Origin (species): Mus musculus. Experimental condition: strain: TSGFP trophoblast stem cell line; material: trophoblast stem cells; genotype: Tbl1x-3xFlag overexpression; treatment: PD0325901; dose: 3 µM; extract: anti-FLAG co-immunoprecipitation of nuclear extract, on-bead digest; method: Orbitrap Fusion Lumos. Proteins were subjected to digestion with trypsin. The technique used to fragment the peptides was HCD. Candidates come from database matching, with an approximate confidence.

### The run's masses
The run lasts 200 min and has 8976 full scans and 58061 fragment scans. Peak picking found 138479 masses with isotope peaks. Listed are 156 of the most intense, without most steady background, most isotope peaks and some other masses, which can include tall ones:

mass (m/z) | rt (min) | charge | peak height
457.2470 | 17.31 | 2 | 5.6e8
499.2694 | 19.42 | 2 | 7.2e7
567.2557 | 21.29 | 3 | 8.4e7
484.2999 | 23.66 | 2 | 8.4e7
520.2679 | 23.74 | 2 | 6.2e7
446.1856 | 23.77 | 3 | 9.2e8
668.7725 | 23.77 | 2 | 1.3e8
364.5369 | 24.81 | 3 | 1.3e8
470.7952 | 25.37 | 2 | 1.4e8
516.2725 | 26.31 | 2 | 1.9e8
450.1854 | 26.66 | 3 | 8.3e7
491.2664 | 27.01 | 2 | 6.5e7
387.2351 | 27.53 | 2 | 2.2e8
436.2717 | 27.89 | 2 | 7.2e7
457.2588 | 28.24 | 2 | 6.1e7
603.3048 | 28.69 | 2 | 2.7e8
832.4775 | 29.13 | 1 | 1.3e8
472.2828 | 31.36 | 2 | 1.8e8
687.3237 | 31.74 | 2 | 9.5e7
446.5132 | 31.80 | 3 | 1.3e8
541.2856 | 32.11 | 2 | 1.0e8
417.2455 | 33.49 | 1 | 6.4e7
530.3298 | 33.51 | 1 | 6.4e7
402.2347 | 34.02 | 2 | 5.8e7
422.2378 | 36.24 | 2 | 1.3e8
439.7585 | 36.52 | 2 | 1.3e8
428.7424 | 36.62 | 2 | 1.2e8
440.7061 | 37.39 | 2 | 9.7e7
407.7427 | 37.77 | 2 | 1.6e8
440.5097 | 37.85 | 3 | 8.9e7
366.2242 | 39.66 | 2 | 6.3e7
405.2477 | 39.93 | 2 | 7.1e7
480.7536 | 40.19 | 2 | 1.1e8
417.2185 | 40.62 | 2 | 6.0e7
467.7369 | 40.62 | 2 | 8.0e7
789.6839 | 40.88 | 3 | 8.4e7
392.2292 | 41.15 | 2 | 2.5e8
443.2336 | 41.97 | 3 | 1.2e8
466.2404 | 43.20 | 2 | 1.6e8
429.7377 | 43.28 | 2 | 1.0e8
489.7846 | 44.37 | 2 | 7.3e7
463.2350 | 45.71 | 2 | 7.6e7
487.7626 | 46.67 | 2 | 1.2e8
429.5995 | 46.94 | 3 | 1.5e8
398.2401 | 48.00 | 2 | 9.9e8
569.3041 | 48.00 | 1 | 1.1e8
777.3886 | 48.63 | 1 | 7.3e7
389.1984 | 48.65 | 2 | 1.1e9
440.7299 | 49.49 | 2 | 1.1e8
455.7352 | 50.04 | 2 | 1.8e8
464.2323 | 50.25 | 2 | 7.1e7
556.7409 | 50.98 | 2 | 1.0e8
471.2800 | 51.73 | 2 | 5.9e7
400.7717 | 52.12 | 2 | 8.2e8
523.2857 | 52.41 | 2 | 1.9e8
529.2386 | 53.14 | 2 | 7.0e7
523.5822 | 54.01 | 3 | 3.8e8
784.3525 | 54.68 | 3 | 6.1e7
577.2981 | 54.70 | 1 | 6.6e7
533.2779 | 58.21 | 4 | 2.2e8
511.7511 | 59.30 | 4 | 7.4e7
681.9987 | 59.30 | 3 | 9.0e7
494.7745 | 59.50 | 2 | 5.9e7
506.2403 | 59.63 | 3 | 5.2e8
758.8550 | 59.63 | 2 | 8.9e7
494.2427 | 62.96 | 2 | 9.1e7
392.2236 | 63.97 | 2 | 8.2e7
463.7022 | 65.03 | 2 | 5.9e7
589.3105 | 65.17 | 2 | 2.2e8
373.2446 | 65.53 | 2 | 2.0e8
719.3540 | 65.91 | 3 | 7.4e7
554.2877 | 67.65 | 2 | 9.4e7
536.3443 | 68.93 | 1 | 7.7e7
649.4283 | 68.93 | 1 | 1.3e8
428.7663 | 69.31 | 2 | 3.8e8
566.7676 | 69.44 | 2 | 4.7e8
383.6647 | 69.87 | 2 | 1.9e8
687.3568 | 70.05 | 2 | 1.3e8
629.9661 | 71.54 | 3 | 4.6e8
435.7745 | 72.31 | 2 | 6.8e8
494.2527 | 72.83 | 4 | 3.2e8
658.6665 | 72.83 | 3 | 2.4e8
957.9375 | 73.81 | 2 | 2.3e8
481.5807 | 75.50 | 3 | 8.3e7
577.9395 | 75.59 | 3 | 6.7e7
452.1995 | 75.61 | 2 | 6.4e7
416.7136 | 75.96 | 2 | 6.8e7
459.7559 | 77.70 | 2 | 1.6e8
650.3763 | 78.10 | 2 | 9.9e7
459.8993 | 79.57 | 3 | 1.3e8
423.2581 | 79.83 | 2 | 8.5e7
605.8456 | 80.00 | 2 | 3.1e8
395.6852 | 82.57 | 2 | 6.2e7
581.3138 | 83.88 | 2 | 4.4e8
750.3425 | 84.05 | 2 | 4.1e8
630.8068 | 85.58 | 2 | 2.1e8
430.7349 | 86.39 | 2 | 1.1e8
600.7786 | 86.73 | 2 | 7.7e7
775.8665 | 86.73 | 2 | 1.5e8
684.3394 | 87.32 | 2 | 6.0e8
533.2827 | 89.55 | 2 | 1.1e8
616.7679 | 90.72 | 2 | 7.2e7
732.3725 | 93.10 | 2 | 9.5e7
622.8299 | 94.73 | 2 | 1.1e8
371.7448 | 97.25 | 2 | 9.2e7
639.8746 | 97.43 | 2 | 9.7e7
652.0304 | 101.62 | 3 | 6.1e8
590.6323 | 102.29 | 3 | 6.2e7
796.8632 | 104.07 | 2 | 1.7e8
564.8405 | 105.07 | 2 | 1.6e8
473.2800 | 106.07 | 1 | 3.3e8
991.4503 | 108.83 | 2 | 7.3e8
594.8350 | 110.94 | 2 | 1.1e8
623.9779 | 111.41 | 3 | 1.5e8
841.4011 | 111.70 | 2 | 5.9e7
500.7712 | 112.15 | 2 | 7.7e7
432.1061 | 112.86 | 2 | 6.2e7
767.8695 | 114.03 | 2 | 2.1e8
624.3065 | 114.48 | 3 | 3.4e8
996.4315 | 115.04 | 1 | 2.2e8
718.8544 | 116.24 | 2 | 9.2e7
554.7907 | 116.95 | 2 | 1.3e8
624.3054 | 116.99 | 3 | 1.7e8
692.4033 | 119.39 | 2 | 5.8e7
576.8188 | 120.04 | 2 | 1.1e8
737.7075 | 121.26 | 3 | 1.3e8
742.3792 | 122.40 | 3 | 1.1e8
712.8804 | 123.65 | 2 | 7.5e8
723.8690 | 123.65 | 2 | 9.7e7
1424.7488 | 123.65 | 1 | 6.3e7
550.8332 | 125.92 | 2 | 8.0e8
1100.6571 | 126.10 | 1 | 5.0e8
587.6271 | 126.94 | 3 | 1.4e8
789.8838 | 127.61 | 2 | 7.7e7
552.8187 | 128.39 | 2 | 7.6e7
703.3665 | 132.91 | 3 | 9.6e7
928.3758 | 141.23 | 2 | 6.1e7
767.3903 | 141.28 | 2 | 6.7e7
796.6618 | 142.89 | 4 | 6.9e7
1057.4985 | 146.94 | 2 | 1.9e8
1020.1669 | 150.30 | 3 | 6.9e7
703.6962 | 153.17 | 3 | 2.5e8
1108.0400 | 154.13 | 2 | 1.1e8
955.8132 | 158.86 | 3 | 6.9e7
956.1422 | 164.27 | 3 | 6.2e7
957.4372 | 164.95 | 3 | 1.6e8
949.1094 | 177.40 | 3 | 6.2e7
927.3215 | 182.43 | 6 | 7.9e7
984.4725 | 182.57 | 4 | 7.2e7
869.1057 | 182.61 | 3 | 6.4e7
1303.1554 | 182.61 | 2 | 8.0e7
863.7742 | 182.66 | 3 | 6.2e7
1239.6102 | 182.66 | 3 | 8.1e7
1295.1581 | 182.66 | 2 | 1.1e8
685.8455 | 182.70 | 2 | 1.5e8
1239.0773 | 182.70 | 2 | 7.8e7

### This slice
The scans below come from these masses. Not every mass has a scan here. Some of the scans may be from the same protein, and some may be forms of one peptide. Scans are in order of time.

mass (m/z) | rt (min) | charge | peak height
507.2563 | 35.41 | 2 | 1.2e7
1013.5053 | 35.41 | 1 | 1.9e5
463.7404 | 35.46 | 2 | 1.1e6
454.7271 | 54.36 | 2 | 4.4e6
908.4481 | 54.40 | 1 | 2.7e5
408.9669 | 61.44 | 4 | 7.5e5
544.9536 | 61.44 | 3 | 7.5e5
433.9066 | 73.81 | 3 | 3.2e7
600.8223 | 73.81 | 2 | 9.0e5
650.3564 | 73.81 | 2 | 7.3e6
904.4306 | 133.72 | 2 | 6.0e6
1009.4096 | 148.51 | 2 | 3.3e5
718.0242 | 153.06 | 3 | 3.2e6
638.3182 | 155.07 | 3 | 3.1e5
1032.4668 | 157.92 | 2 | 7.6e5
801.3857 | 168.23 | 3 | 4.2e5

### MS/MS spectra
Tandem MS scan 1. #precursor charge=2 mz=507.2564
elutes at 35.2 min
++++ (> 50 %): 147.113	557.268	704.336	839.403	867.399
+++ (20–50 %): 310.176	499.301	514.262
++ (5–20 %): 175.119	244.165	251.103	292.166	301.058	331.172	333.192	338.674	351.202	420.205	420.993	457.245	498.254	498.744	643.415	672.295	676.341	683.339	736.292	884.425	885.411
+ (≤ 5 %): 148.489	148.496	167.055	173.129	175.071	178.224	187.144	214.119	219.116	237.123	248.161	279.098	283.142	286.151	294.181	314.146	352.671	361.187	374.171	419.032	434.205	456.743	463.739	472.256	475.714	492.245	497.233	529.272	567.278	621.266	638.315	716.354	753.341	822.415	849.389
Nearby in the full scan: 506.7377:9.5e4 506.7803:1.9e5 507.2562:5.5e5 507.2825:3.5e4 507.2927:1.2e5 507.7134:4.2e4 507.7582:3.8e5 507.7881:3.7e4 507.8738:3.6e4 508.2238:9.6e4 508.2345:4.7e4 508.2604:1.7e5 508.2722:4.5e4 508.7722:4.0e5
Ions assigned: y1 147.113; y2 310.176; y3 457.245; y5 683.339; y7++ 463.739; b2 175.071; b3 331.172; b5 557.268; b6 704.336; b6++ 352.671; b7 867.399; b7++ 434.205; y2-H2O 292.166; y6-NH3 822.415; b3-NH3 314.146; b7-H2O 849.389; a5 529.272; a6 676.341; a7 839.403; p-H2O++ 498.254; p-NH3++ 498.744; PEF internal 374.171
Proposed sequence: SSRPEFYK (near certain, 99%)
From: Plasminogen (Plg, P20918)

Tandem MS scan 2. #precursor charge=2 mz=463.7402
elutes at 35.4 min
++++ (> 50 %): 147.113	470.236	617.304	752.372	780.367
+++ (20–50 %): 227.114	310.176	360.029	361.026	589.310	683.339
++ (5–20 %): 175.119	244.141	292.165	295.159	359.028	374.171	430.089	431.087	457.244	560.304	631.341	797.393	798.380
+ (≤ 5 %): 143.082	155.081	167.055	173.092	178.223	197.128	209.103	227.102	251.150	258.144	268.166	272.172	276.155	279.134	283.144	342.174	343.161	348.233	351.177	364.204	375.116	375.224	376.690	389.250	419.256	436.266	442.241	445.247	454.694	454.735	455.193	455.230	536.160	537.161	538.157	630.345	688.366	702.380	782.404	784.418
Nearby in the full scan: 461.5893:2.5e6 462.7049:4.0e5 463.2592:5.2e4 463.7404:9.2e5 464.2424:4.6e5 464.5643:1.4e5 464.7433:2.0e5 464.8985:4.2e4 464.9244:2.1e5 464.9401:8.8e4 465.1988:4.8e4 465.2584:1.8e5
Relative to scan 1, this peptide measures about 87.03 Da lighter. Recurring here: scan 1's y1, y2, y3 and y5. Moved by the same mass: scan 1's b3 to 244.141 (b2 here), b5 to 470.236 (b4 here), b6 to 617.304 (b5 here), b7 to 780.367 (b6 here).
Ions assigned: y1 147.113; y2 310.176; y3 457.244; y5 683.339; y5++ 342.174; b2 244.141; b4 470.236; b5 617.304; b6 780.367; y2-H2O 292.165; b2-NH3 227.114; a4 442.241; a5 589.310; a6 752.372; p-H2O++ 454.735; p-NH3++ 455.230; PE internal 227.102; PEF internal 374.171
Proposed sequence: SRPEFYK (likely, 80%)
From: Plasminogen (Plg, P20918), if the peptide is right

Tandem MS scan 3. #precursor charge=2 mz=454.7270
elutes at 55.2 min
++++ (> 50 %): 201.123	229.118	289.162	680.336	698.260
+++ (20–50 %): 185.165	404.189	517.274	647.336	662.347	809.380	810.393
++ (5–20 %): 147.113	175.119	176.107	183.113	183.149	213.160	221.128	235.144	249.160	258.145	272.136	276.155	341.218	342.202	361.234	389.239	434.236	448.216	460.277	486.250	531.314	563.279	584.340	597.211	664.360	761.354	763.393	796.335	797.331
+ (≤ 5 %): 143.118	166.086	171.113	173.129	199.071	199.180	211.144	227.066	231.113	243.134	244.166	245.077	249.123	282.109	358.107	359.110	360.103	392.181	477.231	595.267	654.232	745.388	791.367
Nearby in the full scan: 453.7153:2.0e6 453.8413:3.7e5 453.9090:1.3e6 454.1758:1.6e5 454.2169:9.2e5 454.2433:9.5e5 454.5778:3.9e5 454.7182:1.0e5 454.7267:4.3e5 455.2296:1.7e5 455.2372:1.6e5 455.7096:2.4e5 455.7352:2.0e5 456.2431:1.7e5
Ions assigned: y1 175.119; y2 289.162; y3 404.189; y4 517.274; y5 680.336; y6 809.380; b2 229.118; b3 392.181; y2-NH3 272.136; y6-H2O 791.367; a2 201.123
Proposed sequence: VEYLN[+0.9840]NR (near certain, 99%)
From: Plasminogen (Plg, P20918)

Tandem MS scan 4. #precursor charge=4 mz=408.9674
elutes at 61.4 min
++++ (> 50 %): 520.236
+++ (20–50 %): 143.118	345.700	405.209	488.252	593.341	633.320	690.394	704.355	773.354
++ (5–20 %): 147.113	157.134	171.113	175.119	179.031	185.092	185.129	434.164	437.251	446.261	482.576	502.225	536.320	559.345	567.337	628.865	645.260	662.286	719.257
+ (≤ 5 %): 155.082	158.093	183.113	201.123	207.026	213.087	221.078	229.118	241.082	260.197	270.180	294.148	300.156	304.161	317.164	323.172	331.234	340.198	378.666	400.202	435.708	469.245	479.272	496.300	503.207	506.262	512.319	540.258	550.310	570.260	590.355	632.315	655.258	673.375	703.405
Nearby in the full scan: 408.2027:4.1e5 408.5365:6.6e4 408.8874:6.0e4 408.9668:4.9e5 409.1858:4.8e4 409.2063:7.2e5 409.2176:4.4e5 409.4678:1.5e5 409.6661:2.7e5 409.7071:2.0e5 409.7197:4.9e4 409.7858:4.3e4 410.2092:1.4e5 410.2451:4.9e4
Ions assigned: y1 175.119; y3 437.251; y4 536.320; y5 593.341; y6 690.394; y6++ 345.700; y11++ 628.865; y12+++ 469.245; y13+++ 488.252; b2 171.113; y1-NH3 158.093; a2 143.118; PNK internal 340.198; GC[+45.9877]AR internal 434.164; RPNK internal 496.300
Proposed sequence: GLGC[+45.9877]ARPNKPGVYVR (near certain, 99%)
From: Plasminogen (Plg, P20918)

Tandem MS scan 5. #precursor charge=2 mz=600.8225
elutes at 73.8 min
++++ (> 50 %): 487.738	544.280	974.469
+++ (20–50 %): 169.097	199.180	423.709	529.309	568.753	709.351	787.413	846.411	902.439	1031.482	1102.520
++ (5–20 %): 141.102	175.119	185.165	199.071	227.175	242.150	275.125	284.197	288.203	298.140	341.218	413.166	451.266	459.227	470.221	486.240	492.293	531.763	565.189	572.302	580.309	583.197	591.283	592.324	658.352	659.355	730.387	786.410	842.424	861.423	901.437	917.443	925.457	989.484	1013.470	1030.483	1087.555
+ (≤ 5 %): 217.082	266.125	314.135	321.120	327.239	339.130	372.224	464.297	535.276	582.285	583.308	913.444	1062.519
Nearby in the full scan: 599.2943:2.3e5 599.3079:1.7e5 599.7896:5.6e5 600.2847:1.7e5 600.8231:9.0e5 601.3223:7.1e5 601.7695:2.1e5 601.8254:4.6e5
Ions assigned: y1 175.119; y2 288.203; y3 451.266; y4 580.309; y5 709.351; y6 846.411; y6++ 423.709; y7 917.443; y7++ 459.227; y8 974.469; y8++ 487.738; y9 1087.555; y9++ 544.280; b2 227.175; b3 284.197; b5 492.293; b8 913.444; y9-H2O++ 535.276; a2 199.180; a5 464.297; LGA internal 242.150; GAH internal 266.125
Proposed sequence: ILGAHEEYIR (near certain, 99%)
From: Plasminogen (Plg, P20918)

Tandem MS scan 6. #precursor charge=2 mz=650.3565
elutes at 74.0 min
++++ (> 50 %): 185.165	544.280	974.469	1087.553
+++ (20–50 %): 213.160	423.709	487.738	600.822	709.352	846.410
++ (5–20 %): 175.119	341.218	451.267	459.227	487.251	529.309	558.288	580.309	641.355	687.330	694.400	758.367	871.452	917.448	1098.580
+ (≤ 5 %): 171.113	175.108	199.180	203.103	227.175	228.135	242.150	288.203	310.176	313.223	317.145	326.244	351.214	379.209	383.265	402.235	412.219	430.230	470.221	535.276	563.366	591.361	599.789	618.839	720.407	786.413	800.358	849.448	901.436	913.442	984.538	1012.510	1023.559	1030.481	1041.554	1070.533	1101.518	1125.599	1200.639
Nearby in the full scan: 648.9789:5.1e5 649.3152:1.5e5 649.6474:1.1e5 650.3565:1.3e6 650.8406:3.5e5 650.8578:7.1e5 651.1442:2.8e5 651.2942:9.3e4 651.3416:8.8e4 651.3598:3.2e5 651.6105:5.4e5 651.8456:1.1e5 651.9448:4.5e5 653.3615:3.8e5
Against scan 5, the neutral mass is about 99.07 Da heavier. The two peak together, so the shorter may have broken off the longer in the ion source. Shared peaks include that scan's y6, y6++, y7, y7++, y8, y8++, y9 and y9++. Moved by the same mass: that scan's b2 to 326.244 (b3 here), b3 to 383.265 (b4 here), b5 to 591.361 (b6 here), b8 to 1012.510 (b9 here).
Ions assigned: y1 175.119; y2 288.203; y3 451.267; y4 580.309; y5 709.352; y6 846.410; y6++ 423.709; y7 917.448; y7++ 459.227; y8 974.469; y8++ 487.738; y9 1087.553; y9++ 544.280; y10 1200.639; y10++ 600.822; b2 213.160; b3 326.244; b4 383.265; b6 591.361; b7 720.407; b8 849.448; b9 1012.510; b10 1125.599; y9-NH3 1070.533; y9-H2O++ 535.276; a2 185.165; a6 563.366; p-H2O++ 641.355; LG internal 171.113; IL-CO internal 199.180; IL internal 227.175; LGA internal 242.150; LGAH internal 379.209
Proposed sequence: VILGAHEEYIR (near certain, 99%)
From: Plasminogen (Plg, P20918)
Probably co-isolated: TTGGLLAEAPNEK (2+), giving b2 203.103; b4 317.145; b5 430.230; y4 487.251; y5 558.288; y6 687.330; y7 758.367; y8 871.452; y9 984.538; y10 1041.554; y11 1098.580

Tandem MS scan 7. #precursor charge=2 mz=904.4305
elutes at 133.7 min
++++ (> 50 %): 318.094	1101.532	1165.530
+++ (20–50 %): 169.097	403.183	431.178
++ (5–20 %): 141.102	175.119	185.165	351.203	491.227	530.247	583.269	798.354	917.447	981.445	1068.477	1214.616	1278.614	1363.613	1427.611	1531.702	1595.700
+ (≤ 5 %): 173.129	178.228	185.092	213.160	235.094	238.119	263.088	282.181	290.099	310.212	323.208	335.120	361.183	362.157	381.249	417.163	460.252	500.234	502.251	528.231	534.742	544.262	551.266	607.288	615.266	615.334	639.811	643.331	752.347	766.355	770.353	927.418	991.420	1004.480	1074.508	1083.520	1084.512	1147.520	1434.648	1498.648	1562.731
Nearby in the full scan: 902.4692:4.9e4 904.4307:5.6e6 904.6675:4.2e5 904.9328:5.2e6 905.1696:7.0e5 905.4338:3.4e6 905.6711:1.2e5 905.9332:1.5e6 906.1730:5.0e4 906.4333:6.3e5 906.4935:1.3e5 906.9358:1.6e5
Ions assigned: y1 175.119; y3 361.183; y4 460.252; y5 607.288; y6 770.353; y8 981.445; y8++ 491.227; y9 1068.477; y9++ 534.742; y10 1165.530; y10++ 583.269; y11 1278.614; y11++ 639.811; y12 1427.611; y13 1498.648; y14 1595.700; y14++ 798.354; b2 213.160; b3 310.212; b4 381.249; b5 530.247; b6 643.331; y8-CH4SO 917.447; y9-CH4SO 1004.480; y10-CH4SO 1101.532; y10-H2O 1147.520; y10-CH4SO++ 551.266; y11-CH4SO 1214.616; y12-CH4SO 1363.613; y13-CH4SO 1434.648; y14-CH4SO 1531.702; y14-CH4SO++ 766.355; a2 185.165; a5 502.251; a6 615.334; PA-CO internal 141.102; PA internal 169.097; PS internal 185.092; C[+45.9877]L-CO internal 235.094; C[+45.9877]L internal 263.088; IPA internal 282.181; PAC[+45.9877] internal 318.094; IPAC[+45.9877] internal 431.178; PAC[+45.9877]LP internal 528.231; PAC[+45.9877]LPS internal 615.266
Proposed sequence: VIPAC[+45.9877]LPSPNYM[+15.9949]VADR (near certain, 99%)
From: Plasminogen (Plg, P20918)

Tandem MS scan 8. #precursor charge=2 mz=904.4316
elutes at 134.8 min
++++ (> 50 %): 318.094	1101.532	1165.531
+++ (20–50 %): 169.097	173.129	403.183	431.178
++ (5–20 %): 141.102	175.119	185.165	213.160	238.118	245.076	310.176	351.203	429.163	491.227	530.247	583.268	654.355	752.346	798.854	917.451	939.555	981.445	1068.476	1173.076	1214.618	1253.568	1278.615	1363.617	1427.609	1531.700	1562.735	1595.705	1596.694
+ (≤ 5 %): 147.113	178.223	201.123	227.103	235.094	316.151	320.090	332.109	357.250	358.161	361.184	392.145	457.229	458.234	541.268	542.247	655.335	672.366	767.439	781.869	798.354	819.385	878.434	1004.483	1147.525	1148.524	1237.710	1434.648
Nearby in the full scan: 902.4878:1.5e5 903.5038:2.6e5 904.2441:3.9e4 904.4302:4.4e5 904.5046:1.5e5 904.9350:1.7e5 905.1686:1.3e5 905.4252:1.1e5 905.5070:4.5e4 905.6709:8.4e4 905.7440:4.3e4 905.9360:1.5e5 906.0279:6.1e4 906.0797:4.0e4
Same precursor as scan 7. Shared peaks include that scan's y8++, y9, y10, y10++, y11, y12, y14 and y14++.
Ions assigned: y1 175.119; y3 361.184; y8 981.445; y8++ 491.227; y9 1068.476; y10 1165.531; y10++ 583.268; y11 1278.615; y12 1427.609; y14 1595.705; y14++ 798.354; b2 213.160; b5 530.247; y6-H2O 752.346; y8-CH4SO 917.451; y9-CH4SO 1004.483; y10-CH4SO 1101.532; y10-H2O 1147.525; y11-CH4SO 1214.618; y12-CH4SO 1363.617; y13-CH4SO 1434.648; y14-CH4SO 1531.700; a2 185.165; PAC[+45.9877] internal 318.094; IPAC[+45.9877] internal 431.178; y14 iso1 1596.694
Proposed sequence: VIPAC[+45.9877]LPSPNYM[+15.9949]VADR (near certain, 99%)
From: Plasminogen (Plg, P20918)

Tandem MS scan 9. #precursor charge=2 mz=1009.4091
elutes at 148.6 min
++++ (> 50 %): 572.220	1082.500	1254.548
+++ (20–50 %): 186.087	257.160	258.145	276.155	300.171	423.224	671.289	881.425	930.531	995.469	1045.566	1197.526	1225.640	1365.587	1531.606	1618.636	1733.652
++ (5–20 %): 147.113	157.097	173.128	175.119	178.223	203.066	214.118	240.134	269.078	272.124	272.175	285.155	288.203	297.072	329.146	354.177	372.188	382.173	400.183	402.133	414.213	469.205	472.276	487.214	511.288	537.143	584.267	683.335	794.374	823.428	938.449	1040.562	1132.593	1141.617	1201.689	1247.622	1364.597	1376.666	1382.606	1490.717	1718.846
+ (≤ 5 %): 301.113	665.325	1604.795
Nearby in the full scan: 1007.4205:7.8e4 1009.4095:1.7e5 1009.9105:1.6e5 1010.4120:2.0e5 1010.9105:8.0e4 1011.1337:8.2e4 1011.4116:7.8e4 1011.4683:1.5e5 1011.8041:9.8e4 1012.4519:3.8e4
Ions assigned: y1 147.113; y2 276.155; y3 423.224; y4 572.220; y5 671.289; y7 881.425; y8 938.449; y9 995.469; y10 1082.500; y11 1197.526; y12 1254.548; y13 1382.606; y14 1531.606; y15 1618.636; y16 1733.652; b3 186.087; b4 285.155; b5 400.183; b6 487.214; y2-H2O 258.145; y13-H2O 1364.597; y13-NH3 1365.587; b5-H2O 382.173; b6-H2O 469.205; a4 257.160; a5 372.188; GV internal 157.097; DS internal 203.066; GGV internal 214.118; C[+45.9877]F-CO internal 269.078; GVD internal 272.124; C[+45.9877]F internal 297.072; QGD internal 301.113; GGVD internal 329.146
Proposed sequence: AGGVDSC[+45.9877]QGDSGGPLVC[+45.9877]FEK (near certain, 99%)
From: Plasminogen (Plg, P20918)

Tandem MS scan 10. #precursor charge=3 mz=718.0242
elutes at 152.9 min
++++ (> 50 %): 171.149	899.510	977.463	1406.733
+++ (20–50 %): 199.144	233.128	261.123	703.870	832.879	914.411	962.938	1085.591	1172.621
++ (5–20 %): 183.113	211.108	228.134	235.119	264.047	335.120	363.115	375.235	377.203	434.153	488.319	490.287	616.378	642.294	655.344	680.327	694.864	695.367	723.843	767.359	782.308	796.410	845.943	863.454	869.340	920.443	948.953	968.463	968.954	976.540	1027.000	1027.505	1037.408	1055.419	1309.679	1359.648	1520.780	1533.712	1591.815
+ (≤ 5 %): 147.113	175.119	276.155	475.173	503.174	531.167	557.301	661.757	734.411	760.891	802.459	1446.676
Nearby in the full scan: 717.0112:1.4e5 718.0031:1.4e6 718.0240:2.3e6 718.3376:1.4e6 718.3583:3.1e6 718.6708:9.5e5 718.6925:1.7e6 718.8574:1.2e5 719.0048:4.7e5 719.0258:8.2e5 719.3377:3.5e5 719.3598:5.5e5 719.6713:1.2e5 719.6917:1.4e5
Ions assigned: y1 175.119; y3 375.235; y4 488.319; y5 616.378; y6 802.459; y7 899.510; y8 1085.591; y9 1172.621; y10 1309.679; y10++ 655.344; y11 1406.733; y11++ 703.870; y12 1520.780; y12++ 760.891; y13 1591.815; y13++ 796.410; y14++ 845.943; y15++ 920.443; y16++ 948.953; y17++ 977.463; y18++ 1027.000; b2 199.144; b15++ 832.879; y11-H2O++ 694.864; y17-H2O++ 968.463; y17-NH3++ 968.954; a2 171.149; PH internal 235.119; GGC[+45.9877] internal 264.047; VGGC[+45.9877] internal 363.115; C[+45.9877]VAN internal 434.153; y11-H2O++ iso1 695.367; y18++ iso1 1027.505
Proposed sequence: VVGGC[+45.9877]VANPHSWPWQISLR (near certain, 99%)
From: Plasminogen (Plg, P20918)

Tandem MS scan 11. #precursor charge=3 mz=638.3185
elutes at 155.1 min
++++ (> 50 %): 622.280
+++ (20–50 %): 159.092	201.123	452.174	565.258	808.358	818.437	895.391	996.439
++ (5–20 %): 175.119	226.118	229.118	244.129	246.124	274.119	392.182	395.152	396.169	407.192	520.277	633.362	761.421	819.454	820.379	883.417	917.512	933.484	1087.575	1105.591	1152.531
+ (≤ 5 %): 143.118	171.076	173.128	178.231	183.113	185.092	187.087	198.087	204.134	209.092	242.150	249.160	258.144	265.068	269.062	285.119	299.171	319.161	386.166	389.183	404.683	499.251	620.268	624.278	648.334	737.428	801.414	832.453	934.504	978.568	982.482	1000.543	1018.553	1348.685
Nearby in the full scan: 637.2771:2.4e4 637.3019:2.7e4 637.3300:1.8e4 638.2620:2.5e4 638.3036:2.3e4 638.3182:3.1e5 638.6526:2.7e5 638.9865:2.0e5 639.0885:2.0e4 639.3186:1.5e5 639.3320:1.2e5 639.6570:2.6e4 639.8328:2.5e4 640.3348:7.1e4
Ions assigned: y1 175.119; y3 395.152; y4 452.174; y5 565.258; y6 622.280; y7 808.358; y7++ 404.683; y8 895.391; y9 996.439; y11 1152.531; b2 244.129; b3 407.192; b4 520.277; b5 633.362; b6 761.421; b7 818.437; b8 917.512; b9 1018.553; b10 1105.591; b12 1348.685; y7-NH3++ 396.169; b2-H2O 226.118; b3-H2O 389.183; b7-NH3 801.414; b9-H2O 1000.543; b10-H2O 1087.575; VT-CO internal 173.128; VT-H2O internal 183.113; VT internal 201.123; LQ internal 242.150; SW-CO internal 246.124; GVT internal 258.144; SW internal 274.119; LQG internal 299.171; immonium W 159.092
Proposed sequence: DKYILQGVTSWGLGC[+45.9877]AR (near certain, 99%)
From: Plasminogen (Plg, P20918)

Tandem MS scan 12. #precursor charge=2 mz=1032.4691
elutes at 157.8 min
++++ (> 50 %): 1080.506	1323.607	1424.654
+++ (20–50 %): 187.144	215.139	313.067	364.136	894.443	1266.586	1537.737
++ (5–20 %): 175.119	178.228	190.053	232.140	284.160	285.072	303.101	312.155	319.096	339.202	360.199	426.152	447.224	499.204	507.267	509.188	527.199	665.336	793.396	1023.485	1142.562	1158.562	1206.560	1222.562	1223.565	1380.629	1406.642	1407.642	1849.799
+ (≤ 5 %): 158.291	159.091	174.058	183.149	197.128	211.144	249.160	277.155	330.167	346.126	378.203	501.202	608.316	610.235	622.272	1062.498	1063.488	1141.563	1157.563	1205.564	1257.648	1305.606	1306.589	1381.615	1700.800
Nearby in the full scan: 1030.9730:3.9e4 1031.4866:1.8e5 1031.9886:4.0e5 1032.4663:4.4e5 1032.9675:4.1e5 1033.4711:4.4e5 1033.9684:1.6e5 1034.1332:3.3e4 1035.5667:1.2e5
Ions assigned: y1 175.119; y2 232.140; y4 360.199; y5 507.267; y6 608.316; y7 665.336; y8 793.396; y9 894.443; y10 1023.485; y11 1080.506; y12 1266.586; y13 1323.607; y14 1424.654; y15 1537.737; y16 1700.800; y17 1849.799; b2 215.139; b3 364.136; b4 527.199; y11-H2O 1062.498; y11-NH3 1063.488; y13-H2O 1305.606; y13-NH3 1306.589; y14-H2O 1406.642; b2-H2O 197.128; b3-H2O 346.126; b4-H2O 509.188; b5-H2O 622.272; a2 187.144; a4 499.204; YI-CO internal 249.160; YI internal 277.155; C[+45.9877]Y-CO internal 285.072; C[+45.9877]Y internal 313.067; YIT internal 378.203; IC[+45.9877]Y internal 426.152; immonium W 159.091; y14-H2O iso1 1407.642
Proposed sequence: TIC[+45.9877]YITGWGETQGTFGAGR (near certain, 99%)
From: Plasminogen (Plg, P20918)

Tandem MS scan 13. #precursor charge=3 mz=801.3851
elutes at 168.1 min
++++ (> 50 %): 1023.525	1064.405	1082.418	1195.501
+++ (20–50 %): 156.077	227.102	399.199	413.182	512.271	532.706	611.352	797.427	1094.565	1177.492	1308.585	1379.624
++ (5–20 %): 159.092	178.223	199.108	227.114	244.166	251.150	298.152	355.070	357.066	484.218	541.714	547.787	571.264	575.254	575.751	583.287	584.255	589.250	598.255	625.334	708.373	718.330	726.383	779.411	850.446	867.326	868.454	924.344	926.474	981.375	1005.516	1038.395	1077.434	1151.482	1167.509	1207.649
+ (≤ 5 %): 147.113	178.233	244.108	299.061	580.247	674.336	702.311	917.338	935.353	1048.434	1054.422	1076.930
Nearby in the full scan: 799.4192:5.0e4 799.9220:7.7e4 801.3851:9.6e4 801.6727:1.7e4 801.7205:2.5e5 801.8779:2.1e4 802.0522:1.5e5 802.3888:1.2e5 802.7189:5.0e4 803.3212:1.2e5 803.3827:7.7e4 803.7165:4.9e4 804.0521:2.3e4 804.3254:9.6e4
Ions assigned: y1 156.077; y2 227.114; y3 298.152; y4 399.199; y6 611.352; y7 797.427; y8 926.474; y9 1023.525; y9++ 512.271; y10 1094.565; y10++ 547.787; y11 1207.649; b5 571.264; b6 718.330; b7 867.326; b8 924.344; b9 981.375; b10 1082.418; b10++ 541.714; b11 1195.501; b11++ 598.255; b12 1308.585; b13 1379.624; y9-H2O 1005.516; b10-H2O 1064.405; b10-H2O++ 532.706; b11-H2O 1177.492; b11-H2O++ 589.250; a10 1054.422; a11 1167.509; PE-CO internal 199.108; PE internal 227.102; PEW internal 413.182; APEW internal 484.218; PEWVL internal 625.334; PEWVLT internal 726.383; immonium W 159.092
Proposed sequence: FTGQHFC[+45.9877]GGTLIAPEWVLTAAH (near certain, 99%)
From: Plasminogen (Plg, P20918)

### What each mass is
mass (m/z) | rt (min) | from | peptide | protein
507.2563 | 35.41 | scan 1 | SSRPEFYK | Plg
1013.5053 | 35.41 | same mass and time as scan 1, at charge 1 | SSRPEFYK | Plg
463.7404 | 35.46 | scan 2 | SRPEFYK (uncertain) | Plg, if the peptide is right
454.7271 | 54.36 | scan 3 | VEYLN[+0.9840]NR | Plg
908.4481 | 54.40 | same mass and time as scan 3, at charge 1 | VEYLN[+0.9840]NR | Plg
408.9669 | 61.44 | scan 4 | GLGC[+45.9877]ARPNKPGVYVR | Plg
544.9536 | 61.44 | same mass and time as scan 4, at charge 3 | GLGC[+45.9877]ARPNKPGVYVR | Plg
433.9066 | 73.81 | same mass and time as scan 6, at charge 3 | VILGAHEEYIR | Plg
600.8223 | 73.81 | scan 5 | ILGAHEEYIR | Plg
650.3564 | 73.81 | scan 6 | VILGAHEEYIR | Plg
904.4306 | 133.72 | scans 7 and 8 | VIPAC[+45.9877]LPSPNYM[+15.9949]VADR | Plg
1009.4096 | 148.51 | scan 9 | AGGVDSC[+45.9877]QGDSGGPLVC[+45.9877]FEK | Plg
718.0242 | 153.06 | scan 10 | VVGGC[+45.9877]VANPHSWPWQISLR | Plg
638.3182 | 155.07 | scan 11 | DKYILQGVTSWGLGC[+45.9877]AR | Plg
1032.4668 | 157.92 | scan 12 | TIC[+45.9877]YITGWGETQGTFGAGR | Plg
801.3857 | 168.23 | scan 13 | FTGQHFC[+45.9877]GGTLIAPEWVLTAAH | Plg

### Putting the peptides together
- Scans 1, 3, 4, 5, 6, 7, 8, 9, 10, 11, 12 and 13: 11 peptides of Plasminogen (Plg, P20918). These scans cover residues 582-600, 603-624, 629-647, 683-717, 734-740 and 752-797 of its 812 residues. Scan 2 may belong here too.